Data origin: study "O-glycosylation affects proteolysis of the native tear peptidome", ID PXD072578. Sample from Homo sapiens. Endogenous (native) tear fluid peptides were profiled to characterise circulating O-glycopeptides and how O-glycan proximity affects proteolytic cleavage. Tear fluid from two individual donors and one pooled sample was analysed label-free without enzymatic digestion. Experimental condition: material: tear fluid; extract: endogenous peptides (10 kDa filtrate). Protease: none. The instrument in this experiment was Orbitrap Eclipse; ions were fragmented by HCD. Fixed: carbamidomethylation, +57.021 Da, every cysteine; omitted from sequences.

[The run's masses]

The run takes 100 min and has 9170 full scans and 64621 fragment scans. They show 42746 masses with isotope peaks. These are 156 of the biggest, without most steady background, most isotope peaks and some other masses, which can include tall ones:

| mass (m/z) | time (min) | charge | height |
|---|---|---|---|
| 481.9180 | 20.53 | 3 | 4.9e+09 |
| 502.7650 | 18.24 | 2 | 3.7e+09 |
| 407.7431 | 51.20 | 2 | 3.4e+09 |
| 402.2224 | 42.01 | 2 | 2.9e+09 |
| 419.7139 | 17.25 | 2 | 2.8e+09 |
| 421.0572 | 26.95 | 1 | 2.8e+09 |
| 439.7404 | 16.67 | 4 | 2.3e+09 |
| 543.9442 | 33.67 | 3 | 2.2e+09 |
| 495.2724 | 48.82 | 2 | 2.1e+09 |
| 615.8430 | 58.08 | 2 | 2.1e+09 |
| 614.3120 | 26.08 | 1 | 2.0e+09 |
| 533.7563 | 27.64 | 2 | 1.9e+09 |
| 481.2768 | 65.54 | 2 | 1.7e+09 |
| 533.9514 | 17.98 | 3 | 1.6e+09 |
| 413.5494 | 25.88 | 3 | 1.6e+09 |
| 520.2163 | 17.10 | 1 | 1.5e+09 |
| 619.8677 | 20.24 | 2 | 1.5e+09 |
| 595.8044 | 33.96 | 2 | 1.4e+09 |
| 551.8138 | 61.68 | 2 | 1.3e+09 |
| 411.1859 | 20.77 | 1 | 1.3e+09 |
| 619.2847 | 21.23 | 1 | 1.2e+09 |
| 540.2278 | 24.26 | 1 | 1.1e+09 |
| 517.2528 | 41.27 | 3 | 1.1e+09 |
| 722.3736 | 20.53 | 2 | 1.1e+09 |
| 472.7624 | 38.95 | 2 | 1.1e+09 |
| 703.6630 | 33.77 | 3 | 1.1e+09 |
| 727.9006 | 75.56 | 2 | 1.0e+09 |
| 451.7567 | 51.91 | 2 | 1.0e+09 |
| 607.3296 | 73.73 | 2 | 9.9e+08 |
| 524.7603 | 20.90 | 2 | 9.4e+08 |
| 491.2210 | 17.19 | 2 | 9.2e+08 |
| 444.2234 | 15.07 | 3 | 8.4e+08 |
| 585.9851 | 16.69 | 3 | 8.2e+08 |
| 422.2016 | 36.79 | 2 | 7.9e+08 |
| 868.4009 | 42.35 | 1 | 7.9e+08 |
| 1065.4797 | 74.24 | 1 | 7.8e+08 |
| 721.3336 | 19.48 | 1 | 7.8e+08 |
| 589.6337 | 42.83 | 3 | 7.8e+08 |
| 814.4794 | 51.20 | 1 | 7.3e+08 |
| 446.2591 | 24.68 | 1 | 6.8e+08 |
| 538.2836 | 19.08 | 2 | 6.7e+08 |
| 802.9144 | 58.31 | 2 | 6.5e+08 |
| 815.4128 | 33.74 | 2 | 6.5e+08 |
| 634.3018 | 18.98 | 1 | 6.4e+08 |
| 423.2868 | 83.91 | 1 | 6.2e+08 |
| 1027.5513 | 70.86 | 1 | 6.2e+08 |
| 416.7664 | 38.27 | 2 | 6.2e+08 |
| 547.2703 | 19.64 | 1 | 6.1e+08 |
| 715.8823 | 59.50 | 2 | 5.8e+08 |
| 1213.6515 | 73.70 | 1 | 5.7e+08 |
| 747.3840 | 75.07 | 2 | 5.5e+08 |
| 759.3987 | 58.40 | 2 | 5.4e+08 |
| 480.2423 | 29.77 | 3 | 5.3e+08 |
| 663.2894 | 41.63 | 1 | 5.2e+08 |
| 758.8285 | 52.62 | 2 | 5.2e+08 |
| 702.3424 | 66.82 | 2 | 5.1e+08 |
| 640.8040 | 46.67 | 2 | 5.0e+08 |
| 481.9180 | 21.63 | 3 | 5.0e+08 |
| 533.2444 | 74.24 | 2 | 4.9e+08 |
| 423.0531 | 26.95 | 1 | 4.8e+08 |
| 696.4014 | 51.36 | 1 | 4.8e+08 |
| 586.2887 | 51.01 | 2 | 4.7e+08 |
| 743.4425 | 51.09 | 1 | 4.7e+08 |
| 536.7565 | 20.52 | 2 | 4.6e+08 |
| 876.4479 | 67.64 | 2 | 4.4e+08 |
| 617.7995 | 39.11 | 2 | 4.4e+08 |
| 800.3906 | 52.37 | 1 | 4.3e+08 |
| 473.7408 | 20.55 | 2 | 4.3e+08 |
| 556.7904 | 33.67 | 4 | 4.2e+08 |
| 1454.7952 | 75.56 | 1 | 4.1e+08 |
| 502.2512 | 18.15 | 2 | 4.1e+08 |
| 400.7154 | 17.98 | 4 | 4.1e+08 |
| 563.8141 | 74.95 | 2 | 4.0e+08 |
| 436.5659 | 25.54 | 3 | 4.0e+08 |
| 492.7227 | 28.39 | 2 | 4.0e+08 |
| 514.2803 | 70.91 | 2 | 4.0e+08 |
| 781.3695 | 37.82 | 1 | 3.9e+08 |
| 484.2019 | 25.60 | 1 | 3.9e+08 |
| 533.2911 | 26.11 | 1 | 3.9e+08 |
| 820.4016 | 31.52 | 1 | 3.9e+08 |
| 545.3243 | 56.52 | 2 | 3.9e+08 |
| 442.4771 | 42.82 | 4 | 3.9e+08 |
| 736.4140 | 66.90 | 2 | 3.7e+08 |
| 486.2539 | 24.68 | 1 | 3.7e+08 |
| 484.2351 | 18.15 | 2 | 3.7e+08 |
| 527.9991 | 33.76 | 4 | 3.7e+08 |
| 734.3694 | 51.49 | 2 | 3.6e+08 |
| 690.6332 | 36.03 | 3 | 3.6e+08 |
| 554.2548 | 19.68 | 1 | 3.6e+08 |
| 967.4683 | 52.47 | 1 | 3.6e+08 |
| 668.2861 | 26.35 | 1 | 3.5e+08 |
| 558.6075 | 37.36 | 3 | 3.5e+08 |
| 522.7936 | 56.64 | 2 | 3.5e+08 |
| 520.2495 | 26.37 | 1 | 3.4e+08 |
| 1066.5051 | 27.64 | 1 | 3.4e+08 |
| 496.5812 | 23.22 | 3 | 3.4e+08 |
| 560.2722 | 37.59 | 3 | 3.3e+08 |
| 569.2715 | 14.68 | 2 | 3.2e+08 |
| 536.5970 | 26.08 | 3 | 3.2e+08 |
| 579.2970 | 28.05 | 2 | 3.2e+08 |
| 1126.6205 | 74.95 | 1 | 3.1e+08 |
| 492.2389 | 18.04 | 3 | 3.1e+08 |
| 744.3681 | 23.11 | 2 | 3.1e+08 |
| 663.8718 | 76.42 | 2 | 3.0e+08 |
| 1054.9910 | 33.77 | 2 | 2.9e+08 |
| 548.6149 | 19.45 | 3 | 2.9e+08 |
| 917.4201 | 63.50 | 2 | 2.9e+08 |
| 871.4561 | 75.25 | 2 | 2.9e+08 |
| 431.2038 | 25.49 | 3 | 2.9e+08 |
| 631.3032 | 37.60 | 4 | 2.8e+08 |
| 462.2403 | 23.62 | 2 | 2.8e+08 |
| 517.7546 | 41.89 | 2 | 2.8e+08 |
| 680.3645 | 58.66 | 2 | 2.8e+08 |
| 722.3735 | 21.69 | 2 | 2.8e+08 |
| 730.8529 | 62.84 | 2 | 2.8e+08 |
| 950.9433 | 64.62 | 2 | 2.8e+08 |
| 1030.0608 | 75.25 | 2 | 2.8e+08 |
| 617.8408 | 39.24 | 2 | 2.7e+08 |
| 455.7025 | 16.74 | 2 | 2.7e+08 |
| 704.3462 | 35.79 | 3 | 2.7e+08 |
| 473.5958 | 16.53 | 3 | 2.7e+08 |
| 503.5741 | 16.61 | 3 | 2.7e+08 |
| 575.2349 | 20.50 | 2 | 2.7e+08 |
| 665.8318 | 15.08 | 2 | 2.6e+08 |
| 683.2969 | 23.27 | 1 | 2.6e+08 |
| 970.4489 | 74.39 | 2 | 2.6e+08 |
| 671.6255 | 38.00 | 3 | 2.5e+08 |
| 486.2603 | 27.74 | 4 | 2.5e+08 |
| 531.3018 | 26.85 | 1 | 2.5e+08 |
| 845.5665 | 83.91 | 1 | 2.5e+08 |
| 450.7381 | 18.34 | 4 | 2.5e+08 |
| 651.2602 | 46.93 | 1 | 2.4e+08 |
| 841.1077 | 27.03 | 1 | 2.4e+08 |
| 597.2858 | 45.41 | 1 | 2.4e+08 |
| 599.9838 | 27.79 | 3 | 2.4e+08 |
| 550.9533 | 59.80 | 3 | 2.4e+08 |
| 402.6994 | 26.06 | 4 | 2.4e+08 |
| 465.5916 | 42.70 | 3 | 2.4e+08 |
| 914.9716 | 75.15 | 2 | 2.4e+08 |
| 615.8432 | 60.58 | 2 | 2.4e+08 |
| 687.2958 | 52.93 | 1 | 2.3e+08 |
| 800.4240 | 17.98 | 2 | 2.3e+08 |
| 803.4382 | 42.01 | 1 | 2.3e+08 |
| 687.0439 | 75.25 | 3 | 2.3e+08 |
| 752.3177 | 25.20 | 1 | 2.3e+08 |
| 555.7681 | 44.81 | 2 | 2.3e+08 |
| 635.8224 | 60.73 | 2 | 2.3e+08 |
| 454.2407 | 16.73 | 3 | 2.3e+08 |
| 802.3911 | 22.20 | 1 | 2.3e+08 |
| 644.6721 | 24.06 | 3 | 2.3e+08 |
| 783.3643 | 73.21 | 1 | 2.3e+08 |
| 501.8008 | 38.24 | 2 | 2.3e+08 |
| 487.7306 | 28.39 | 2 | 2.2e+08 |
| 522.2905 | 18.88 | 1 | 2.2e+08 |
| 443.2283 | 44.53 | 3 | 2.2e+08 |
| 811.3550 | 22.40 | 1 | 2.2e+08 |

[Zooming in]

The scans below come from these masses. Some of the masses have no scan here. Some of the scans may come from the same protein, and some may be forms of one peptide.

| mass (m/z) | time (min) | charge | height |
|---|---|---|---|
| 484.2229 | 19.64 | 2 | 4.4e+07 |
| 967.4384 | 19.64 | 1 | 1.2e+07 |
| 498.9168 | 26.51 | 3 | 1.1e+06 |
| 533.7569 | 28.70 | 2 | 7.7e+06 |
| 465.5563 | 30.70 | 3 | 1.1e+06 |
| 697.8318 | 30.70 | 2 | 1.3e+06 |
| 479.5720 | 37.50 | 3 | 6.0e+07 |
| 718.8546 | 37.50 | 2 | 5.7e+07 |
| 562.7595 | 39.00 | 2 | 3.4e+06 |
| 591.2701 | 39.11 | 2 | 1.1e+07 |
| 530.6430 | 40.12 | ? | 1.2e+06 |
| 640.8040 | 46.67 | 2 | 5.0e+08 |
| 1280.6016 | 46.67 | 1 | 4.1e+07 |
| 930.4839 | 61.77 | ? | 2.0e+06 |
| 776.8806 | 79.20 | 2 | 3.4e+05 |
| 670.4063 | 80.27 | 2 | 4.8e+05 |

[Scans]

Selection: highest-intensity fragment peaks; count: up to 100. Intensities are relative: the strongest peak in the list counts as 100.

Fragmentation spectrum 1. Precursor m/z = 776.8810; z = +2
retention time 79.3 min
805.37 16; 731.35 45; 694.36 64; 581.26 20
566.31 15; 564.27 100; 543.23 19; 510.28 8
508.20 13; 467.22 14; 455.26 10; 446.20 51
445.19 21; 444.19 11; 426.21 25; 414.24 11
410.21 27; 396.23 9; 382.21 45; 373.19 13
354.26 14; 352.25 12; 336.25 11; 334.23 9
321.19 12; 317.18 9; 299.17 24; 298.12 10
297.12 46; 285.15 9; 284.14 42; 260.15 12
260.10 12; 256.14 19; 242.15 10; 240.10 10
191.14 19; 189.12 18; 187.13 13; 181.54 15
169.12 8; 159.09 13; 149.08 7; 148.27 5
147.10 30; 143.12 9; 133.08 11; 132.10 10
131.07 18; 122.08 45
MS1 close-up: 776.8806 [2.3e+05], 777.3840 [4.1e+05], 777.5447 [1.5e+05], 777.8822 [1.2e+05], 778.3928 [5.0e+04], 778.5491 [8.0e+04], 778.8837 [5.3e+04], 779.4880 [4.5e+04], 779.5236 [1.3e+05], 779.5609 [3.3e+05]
Possible identities: {"[Gln->pyro-Glu]-QQGLGNLQPWMQGL": "99%"}
Peak identities:
132.10	y1
159.09	imm(W)
189.12	y2
240.10	b2
297.12	b3
299.17	y3-H2O
317.18	y3
382.21	a4
410.21	b4
467.22	b5
543.23	internal QPWM
581.26	b6
694.36	b7
731.35	y6

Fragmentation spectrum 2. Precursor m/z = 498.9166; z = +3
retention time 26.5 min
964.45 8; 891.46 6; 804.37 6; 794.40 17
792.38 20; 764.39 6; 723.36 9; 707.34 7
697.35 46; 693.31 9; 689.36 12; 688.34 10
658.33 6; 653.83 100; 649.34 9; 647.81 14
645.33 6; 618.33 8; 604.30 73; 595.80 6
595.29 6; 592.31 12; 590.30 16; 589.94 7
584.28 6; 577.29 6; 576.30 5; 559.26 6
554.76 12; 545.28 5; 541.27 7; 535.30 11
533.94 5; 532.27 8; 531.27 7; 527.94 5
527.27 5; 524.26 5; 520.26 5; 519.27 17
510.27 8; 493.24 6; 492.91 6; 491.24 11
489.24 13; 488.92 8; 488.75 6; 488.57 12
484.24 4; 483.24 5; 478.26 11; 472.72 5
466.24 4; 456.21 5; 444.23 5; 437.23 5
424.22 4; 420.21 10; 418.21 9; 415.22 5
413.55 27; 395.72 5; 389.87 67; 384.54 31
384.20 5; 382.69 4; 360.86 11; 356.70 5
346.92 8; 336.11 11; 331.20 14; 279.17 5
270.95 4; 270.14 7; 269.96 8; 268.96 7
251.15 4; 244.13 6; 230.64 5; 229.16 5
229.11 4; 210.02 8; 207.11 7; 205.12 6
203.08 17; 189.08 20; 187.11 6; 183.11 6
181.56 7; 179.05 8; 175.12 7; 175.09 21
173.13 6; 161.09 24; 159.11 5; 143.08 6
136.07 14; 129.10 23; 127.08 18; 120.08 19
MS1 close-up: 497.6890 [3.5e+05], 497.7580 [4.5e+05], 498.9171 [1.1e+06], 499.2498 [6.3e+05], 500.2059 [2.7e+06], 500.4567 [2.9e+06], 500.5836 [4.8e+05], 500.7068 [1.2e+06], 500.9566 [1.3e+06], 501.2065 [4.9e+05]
Possible identities: {"TSVSRSGGGGGGGFGRV": "99%"}
Peak identities:
120.08	imm(F)
161.09	a2
189.08	b2
270.14	b3-H2O
331.20	y3
492.91	precursor-H2O+++
493.24	precursor-NH3+++
535.30	y5
592.31	y6
595.29	y14-H2O++
595.80	y14-NH3++
604.30	y14++
618.33	b6
645.33	y15-NH3++
649.34	y7
653.83	y15++
658.33	b7-NH3
688.34	y16-H2O++
697.35	y16++
964.45	y12

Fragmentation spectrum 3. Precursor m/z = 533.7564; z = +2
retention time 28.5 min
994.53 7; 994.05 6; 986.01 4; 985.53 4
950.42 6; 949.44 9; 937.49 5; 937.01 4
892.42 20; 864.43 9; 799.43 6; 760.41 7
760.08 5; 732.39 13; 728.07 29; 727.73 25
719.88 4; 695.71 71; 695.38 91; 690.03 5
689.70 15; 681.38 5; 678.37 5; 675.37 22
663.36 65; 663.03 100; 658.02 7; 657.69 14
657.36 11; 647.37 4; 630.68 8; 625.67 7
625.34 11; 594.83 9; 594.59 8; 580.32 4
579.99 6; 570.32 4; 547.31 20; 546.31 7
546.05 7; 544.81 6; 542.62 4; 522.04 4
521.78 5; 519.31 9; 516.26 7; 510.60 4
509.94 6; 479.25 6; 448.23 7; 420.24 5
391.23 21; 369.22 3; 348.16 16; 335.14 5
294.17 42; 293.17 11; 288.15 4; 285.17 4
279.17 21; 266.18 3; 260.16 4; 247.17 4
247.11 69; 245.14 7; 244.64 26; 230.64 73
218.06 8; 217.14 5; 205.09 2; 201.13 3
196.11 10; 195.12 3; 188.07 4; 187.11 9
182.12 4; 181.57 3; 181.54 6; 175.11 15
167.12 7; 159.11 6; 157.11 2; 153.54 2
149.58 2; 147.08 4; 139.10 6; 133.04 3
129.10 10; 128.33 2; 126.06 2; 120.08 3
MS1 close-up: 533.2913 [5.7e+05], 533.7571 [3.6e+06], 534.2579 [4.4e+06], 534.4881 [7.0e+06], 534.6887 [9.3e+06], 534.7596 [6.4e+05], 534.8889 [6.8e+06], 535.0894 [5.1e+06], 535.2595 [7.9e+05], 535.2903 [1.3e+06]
Possible identities: {"RQYVQGCGV": "90%"}
Peak identities:
133.04	imm(C(cam))
175.11	y2
285.17	b2
335.14	y3
420.24	a3
448.23	b3
519.31	a4
547.31	b4
647.37	a5
657.36	b5-H2O
675.37	b5
732.39	b6
864.43	a7
892.42	b7
949.44	b8

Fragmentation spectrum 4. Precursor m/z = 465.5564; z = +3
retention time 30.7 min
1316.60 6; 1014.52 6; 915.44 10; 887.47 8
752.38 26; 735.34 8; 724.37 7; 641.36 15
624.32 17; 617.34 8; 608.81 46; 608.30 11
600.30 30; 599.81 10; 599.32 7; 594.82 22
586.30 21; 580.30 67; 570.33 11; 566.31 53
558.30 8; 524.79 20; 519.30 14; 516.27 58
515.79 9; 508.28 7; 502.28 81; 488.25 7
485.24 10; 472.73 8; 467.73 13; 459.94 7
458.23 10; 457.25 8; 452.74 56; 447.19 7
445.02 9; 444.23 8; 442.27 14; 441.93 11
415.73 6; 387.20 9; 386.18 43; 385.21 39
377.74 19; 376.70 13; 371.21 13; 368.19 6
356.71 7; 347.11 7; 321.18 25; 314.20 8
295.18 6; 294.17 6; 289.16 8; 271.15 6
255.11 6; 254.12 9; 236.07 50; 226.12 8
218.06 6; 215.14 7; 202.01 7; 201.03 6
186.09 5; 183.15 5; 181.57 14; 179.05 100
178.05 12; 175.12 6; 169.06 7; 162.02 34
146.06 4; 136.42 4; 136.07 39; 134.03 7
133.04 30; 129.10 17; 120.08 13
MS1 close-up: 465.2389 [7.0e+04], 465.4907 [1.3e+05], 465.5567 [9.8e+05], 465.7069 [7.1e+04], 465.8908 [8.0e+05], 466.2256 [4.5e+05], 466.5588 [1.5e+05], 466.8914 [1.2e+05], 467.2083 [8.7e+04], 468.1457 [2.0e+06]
Possible identities: {"NRDVRQYVQGC": "99%"}
Peak identities:
133.04	imm(C(cam))
136.07	imm(Y)
179.05	y1
186.09	internal QG
236.07	y2
271.15	b2
321.18	b5++
376.70	b6-NH3++
385.21	b6++
386.18	b3
457.25	a4
458.23	b7-NH3++
485.24	b4
516.27	b8++
580.30	b9++
599.81	b10-H2O++
600.30	b10-NH3++
608.81	b10++
624.32	b5-NH3
752.38	b6-NH3
915.44	b7-NH3
1014.52	b8-NH3

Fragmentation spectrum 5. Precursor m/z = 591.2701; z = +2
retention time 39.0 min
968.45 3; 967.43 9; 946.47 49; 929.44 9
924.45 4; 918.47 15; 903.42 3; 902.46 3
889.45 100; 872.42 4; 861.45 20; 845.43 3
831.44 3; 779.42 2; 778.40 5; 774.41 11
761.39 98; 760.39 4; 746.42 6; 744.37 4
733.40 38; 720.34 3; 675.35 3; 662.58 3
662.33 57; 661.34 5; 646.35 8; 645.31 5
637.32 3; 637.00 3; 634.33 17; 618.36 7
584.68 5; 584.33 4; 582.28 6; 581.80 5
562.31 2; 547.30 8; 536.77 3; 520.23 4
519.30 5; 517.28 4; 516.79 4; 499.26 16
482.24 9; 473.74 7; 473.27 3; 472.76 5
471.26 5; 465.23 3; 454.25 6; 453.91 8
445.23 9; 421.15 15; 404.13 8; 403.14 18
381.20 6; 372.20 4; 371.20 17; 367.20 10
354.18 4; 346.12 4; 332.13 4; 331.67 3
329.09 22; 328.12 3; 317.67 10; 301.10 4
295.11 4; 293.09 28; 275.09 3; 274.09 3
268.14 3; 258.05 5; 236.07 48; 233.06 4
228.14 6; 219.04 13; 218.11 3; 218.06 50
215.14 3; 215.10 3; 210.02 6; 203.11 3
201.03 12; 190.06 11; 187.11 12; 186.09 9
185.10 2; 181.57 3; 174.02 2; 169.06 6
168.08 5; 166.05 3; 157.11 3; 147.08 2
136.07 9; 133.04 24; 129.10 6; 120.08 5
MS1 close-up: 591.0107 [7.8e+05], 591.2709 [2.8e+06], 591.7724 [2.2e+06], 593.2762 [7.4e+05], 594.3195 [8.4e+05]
Possible identities: {"DVRQYVQGCG": "99%"}
Peak identities:
133.04	imm(C(cam))
136.07	imm(Y)
186.09	internal QG
187.11	a2
215.10	b2
218.06	y2-H2O
228.14	internal VQ
236.07	y2
293.09	y3
331.67	b5++
354.18	b3-NH3
371.20	b3
381.20	b6++
403.14	y4-H2O
421.15	y4
445.23	b7++
465.23	b8-NH3++
473.74	b8++
499.26	b4
547.30	internal VRQY
634.33	a5
645.31	b5-NH3
662.33	b5
733.40	a6
744.37	b6-NH3
761.39	b6
861.45	a7
872.42	b7-NH3
889.45	b7
918.47	a8
929.44	b8-NH3
946.47	b8
967.43	y8

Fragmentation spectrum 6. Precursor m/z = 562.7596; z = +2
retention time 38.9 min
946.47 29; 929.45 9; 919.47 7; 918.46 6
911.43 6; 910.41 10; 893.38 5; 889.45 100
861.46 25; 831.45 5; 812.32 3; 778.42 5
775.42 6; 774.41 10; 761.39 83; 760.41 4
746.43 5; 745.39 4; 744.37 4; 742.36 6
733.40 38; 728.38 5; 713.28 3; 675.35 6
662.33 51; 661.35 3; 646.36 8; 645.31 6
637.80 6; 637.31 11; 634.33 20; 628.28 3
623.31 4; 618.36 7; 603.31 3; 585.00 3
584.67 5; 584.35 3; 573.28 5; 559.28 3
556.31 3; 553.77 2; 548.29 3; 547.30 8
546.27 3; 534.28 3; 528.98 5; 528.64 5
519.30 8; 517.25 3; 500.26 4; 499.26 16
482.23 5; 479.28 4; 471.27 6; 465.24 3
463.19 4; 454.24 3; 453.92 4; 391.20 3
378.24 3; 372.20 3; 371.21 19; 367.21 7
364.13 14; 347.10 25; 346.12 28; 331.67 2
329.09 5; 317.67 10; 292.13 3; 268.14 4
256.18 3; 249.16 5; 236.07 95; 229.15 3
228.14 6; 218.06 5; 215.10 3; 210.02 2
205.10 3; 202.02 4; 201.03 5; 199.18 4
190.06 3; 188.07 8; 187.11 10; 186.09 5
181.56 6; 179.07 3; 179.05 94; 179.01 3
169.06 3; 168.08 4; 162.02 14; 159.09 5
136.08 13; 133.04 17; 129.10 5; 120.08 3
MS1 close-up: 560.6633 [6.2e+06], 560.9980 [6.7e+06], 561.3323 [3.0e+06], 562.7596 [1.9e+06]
Compared with scan 5, the neutral mass is about 57.02 Da lighter. Shared peaks include scan 5's b2, b3, b4, b5, b5++, b6, b7 and b8. Shifted by that mass: that scan's y2 to 179.05 (y1 here), y3 to 236.07 (y2 here), y4 to 364.13 (y3 here), y8 to 910.41 (y7 here).
Possible identities: {"DVRQYVQGC": "99%"}
Peak identities:
133.04	imm(C(cam))
136.08	imm(Y)
179.05	y1
186.09	internal QG
187.11	a2
215.10	b2
218.06	y2-H2O
236.07	y2
256.18	internal VR
292.13	internal QY
331.67	b5++
346.12	y3-H2O
347.10	y3-NH3
364.13	y3
371.21	b3
372.20	b6-H2O++
391.20	internal QYV
463.19	y4
482.23	b4-NH3
499.26	b4
547.30	internal VRQY
634.33	a5
662.33	b5
733.40	a6
744.37	b6-NH3
761.39	b6
861.46	a7
889.45	b7
910.41	y7
929.45	b8-NH3
946.47	b8

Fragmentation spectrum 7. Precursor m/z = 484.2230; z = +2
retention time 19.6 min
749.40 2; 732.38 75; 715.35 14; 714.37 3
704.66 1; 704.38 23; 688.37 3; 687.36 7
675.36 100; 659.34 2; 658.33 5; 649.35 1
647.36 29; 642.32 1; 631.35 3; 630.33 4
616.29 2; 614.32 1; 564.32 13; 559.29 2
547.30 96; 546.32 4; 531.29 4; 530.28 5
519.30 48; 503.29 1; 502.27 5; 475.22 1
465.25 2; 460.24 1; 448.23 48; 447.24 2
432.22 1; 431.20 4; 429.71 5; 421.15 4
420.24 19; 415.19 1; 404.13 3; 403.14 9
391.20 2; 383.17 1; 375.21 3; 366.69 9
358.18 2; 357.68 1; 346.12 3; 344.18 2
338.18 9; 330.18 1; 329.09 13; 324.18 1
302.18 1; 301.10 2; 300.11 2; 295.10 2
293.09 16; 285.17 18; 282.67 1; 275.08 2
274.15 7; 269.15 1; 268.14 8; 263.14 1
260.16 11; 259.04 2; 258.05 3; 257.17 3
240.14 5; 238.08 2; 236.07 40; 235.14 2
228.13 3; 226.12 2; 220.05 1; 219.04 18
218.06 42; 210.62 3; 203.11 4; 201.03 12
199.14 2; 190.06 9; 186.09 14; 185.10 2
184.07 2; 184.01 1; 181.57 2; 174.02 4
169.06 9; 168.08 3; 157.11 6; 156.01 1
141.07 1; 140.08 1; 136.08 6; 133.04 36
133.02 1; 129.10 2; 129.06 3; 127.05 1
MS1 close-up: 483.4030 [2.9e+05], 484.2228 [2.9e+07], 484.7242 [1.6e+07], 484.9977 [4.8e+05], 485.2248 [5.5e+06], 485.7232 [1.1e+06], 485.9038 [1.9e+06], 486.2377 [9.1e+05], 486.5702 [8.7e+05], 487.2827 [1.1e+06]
Against scan 3, the neutral mass is about 99.07 Da lighter. Recurring here: that scan's b2, b3, b4, b5 and b6. Moved by the same mass: that scan's y3 to 236.07 (y2 here).
Possible identities: {"RQYVQGCG": "99%"}
Peak identities:
133.04	imm(C(cam))
136.08	imm(Y)
186.09	internal QG
218.06	y2-H2O
228.13	internal VQ
235.14	internal YV-CO
236.07	y2
257.17	a2
263.14	internal YV
268.14	b2-NH3
274.15	b4++
275.08	y3-H2O
285.17	b2
293.09	y3
338.18	b5++
346.12	internal QGC
357.68	b6-H2O++
358.18	b6-NH3++
366.69	b6++
391.20	internal QYV
403.14	y4-H2O
420.24	a3
421.15	y4
431.20	b3-NH3
448.23	b3
475.22	precursor-H2O++
519.30	a4
530.28	b4-NH3
547.30	b4
647.36	a5
658.33	b5-NH3
675.36	b5
704.38	a6
714.37	b6-H2O
715.35	b6-NH3
732.38	b6

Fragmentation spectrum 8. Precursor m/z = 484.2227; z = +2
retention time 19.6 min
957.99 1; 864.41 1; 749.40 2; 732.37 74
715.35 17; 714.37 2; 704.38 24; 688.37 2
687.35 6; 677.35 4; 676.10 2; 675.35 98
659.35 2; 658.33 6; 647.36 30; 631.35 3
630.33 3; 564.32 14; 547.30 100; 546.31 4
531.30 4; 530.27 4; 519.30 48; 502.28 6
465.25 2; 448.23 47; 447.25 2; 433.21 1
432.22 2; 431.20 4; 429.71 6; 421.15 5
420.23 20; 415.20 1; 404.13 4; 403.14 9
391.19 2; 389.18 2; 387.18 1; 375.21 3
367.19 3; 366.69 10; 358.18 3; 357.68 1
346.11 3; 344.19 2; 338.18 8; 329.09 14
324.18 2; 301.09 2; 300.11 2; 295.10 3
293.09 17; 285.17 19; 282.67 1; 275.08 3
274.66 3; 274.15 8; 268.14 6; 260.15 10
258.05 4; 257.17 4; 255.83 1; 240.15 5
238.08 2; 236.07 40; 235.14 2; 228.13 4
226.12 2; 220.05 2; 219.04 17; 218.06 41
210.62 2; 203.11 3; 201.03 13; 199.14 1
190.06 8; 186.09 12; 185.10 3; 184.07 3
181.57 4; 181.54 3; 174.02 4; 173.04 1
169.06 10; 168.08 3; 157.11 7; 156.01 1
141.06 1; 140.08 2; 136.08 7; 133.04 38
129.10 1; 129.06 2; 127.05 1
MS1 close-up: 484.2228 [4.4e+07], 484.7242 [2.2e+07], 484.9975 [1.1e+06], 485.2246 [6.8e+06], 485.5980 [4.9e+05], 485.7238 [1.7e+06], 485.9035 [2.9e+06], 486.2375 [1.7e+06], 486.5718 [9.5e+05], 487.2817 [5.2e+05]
The same precursor as scan 7 and at about the same time. Shared peaks include that scan's b4++, b5, b5++, b6, b6++, y2, y3 and y4.
Possible identities: {"RQYVQGCG": "99%"}
Peak identities:
133.04	imm(C(cam))
136.08	imm(Y)
186.09	internal QG
218.06	y2-H2O
228.13	internal VQ
236.07	y2
257.17	a2
268.14	b2-NH3
274.15	b4++
285.17	b2
293.09	y3
338.18	b5++
357.68	b6-H2O++
358.18	b6-NH3++
366.69	b6++
403.14	y4-H2O
420.23	a3
421.15	y4
431.20	b3-NH3
448.23	b3
519.30	a4
530.27	b4-NH3
547.30	b4
647.36	a5
658.33	b5-NH3
675.35	b5
704.38	a6
714.37	b6-H2O
715.35	b6-NH3
732.37	b6

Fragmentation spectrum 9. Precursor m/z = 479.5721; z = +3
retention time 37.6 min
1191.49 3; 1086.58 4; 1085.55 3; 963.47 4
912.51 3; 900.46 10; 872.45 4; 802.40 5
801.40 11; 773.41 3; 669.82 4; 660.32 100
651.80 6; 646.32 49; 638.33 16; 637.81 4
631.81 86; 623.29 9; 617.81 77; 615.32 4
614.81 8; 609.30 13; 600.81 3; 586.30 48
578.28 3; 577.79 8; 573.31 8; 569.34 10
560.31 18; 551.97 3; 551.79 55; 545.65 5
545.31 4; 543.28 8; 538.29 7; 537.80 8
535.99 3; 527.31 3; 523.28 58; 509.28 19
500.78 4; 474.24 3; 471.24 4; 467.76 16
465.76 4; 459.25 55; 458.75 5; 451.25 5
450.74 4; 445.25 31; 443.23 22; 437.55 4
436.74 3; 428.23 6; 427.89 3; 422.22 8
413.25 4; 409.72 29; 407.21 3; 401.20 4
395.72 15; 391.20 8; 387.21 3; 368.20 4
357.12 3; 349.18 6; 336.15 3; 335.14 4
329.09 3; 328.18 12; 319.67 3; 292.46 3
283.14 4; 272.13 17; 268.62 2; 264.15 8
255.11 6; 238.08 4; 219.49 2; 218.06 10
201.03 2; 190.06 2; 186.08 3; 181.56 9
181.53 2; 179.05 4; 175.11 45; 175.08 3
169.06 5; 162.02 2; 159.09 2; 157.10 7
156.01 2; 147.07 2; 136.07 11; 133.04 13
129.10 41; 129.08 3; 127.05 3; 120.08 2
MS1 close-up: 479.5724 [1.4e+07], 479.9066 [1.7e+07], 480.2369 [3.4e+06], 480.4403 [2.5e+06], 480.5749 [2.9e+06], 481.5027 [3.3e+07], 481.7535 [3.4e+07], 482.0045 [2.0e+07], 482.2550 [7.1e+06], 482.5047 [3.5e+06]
Possible identities: {"RDVRQYVQGCGV": "99%"}
Peak identities:
133.04	imm(C(cam))
136.07	imm(Y)
157.10	y2-H2O
175.11	y2
190.06	internal GC-CO
218.06	internal GC
255.11	b2-NH3
264.15	b4++
272.13	b2
319.67	b5-NH3++
328.18	b5++
335.14	y3
401.20	b6-NH3++
409.72	b6++
450.74	b7-NH3++
459.25	b7++
523.28	b8++
527.31	b4
551.79	b9++
623.29	b10-NH3++
631.81	b10++
651.80	b11-NH3++
660.32	b11++
801.40	b6-NH3
900.46	b7-NH3
1085.55	b9-NH3

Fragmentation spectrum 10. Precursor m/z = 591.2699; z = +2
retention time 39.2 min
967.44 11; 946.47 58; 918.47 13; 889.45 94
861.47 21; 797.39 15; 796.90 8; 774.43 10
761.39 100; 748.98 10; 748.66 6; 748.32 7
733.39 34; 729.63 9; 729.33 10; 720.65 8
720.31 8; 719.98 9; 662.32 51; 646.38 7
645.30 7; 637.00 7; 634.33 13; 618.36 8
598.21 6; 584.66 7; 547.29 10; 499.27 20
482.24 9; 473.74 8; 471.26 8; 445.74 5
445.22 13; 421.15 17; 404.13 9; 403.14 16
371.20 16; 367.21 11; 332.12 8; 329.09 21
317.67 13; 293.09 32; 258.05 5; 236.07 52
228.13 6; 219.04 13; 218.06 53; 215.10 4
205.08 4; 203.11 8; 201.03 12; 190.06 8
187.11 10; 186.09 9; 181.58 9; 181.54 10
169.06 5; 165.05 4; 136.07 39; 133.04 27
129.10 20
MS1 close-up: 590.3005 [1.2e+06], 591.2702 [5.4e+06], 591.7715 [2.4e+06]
Same precursor as scan 5 and at about the same time. Shared peaks include scan 5's b7, b7++, b8, b8++, y2, y3, y4 and y8.
Possible identities: {"DVRQYVQGCG": "99%"}
Peak identities:
133.04	imm(C(cam))
136.07	imm(Y)
186.09	internal QG
187.11	a2
215.10	b2
218.06	y2-H2O
228.13	internal VQ
236.07	y2
293.09	y3
371.20	b3
403.14	y4-H2O
404.13	y4-NH3
421.15	y4
445.22	b7++
471.26	a4
473.74	b8++
482.24	b4-NH3
499.27	b4
634.33	a5
645.30	b5-NH3
662.32	b5
733.39	a6
761.39	b6
889.45	b7
946.47	b8
967.44	y8

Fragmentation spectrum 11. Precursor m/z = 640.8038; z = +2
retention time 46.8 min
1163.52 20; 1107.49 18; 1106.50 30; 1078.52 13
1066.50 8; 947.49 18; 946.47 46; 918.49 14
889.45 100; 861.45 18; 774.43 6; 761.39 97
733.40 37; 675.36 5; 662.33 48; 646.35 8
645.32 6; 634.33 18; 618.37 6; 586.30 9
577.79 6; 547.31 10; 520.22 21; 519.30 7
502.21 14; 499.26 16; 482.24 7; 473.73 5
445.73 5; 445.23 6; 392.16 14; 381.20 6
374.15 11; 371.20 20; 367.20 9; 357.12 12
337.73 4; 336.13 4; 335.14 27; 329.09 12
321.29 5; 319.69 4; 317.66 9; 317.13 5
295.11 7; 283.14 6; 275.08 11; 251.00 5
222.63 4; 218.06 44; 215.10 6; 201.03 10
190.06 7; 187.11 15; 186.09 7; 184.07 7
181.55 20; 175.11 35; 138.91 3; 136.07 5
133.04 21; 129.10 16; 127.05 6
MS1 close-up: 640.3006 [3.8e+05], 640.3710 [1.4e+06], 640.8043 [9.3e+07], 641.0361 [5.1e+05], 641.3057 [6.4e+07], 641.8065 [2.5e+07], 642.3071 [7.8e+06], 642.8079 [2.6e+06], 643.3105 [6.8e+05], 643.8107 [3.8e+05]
Compared with scan 5, the neutral mass is about 99.07 Da heavier. Shared peaks include scan 5's b3, b4, b5, b6, b6++, b7, b7++ and b8. Moved by the same mass: that scan's y2 to 335.14 (y3 here), y3 to 392.16 (y4 here), y4 to 520.22 (y5 here), y8 to 1066.50 (y9 here).
Possible identities: {"DVRQYVQGCGV": "99%"}
Peak identities:
133.04	imm(C(cam))
136.07	imm(Y)
175.11	y2
186.09	internal QG
187.11	a2
190.06	internal GC-CO
215.10	b2
218.06	internal GC
275.08	internal GCG
317.13	y3-H2O
335.14	y3
371.20	b3
374.15	y4-H2O
381.20	b6++
392.16	y4
445.23	b7++
482.24	b4-NH3
499.26	b4
520.22	y5
662.33	b5
733.40	a6
761.39	b6
861.45	a7
889.45	b7
946.47	b8
1066.50	y9
1106.50	b9
1163.52	b10

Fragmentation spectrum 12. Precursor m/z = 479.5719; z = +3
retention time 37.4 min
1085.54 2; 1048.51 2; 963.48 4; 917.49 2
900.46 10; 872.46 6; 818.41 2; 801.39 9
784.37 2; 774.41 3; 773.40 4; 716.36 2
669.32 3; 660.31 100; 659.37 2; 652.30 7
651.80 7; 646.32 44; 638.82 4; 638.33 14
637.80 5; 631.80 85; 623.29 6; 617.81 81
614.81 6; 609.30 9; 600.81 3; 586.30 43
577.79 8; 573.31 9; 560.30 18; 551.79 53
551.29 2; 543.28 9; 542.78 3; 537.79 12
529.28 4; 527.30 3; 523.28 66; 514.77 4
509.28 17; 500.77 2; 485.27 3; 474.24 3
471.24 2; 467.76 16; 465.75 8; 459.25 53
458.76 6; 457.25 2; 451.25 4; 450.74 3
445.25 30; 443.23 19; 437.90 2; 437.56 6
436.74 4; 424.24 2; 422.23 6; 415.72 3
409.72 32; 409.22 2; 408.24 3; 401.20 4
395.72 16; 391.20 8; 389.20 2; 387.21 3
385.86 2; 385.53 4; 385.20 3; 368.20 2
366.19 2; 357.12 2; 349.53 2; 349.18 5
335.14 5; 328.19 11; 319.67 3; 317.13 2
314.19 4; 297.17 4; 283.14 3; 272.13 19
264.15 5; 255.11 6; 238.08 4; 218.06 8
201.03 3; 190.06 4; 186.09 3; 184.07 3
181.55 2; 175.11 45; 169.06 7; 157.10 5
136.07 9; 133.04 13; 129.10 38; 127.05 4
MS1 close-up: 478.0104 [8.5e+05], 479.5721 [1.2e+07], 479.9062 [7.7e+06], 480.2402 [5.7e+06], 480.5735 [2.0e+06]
Same precursor as scan 9 and at about the same time. Shared peaks include scan 9's b6++, b7++, b8++, b9++, b10++, b11++, y2 and y3.
Possible identities: {"RDVRQYVQGCGV": "99%"}
Peak identities:
133.04	imm(C(cam))
136.07	imm(Y)
157.10	y2-H2O
175.11	y2
186.09	internal QG
190.06	internal GC-CO
218.06	internal GC
255.11	b2-NH3
264.15	b4++
272.13	b2
317.13	y3-H2O
319.67	b5-NH3++
328.19	b5++
335.14	y3
401.20	b6-NH3++
409.72	b6++
450.74	b7-NH3++
459.25	b7++
514.77	b8-NH3++
523.28	b8++
542.78	b9-H2O++
543.28	b9-NH3++
551.79	b9++
623.29	b10-NH3++
631.80	b10++
651.80	b11-NH3++
652.30	b11-NH3++ iso1
660.31	b11++
801.39	b6-NH3
900.46	b7-NH3
917.49	b7
1085.54	b9-NH3

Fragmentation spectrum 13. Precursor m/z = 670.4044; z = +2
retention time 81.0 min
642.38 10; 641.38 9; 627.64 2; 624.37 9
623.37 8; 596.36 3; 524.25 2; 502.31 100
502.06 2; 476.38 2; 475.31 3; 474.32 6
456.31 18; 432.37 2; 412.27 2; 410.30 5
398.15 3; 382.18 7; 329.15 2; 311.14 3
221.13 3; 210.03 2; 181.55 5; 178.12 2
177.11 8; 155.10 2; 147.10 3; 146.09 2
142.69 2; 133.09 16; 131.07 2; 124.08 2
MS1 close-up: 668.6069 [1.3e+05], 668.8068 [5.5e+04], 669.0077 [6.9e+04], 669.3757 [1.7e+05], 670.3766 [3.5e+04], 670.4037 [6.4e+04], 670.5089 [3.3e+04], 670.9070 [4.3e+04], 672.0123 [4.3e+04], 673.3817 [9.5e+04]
Possible identities: no reliable match

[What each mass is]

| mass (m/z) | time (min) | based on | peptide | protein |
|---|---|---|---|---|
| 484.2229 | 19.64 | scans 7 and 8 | RQYVQGCG | LYZ |
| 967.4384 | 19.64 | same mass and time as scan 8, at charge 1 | RQYVQGCG | LYZ |
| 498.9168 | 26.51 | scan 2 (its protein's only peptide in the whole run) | TSVSRSGGGGGGGFGRV | KRT5 (or a close relative), a contaminant (rests on one peptide) |
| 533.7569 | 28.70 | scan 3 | RQYVQGCGV | LYZ |
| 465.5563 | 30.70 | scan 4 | NRDVRQYVQGC | LYZ |
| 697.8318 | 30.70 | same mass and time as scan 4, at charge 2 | NRDVRQYVQGC | LYZ |
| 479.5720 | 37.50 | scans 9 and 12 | RDVRQYVQGCGV | LYZ |
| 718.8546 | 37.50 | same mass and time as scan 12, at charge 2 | RDVRQYVQGCGV | LYZ |
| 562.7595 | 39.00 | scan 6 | DVRQYVQGC | LYZ |
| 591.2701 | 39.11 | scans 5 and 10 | DVRQYVQGCG | LYZ |
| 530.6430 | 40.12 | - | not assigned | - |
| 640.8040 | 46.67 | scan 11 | DVRQYVQGCGV | LYZ |
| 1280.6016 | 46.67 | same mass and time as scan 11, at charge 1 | DVRQYVQGCGV | LYZ |
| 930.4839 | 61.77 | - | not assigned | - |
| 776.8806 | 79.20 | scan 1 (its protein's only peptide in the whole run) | [Gln->pyro-Glu]-QQGLGNLQPWMQGL | PDZK1IP1 (rests on one peptide) |
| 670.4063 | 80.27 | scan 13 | not assigned | - |

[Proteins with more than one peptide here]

- Scans 3, 4, 5, 6, 7, 8, 9, 10, 11 and 12: 7 peptides of Lysozyme C (LYZ, P61626). These scans cover residues 136-148 of its 148 residues.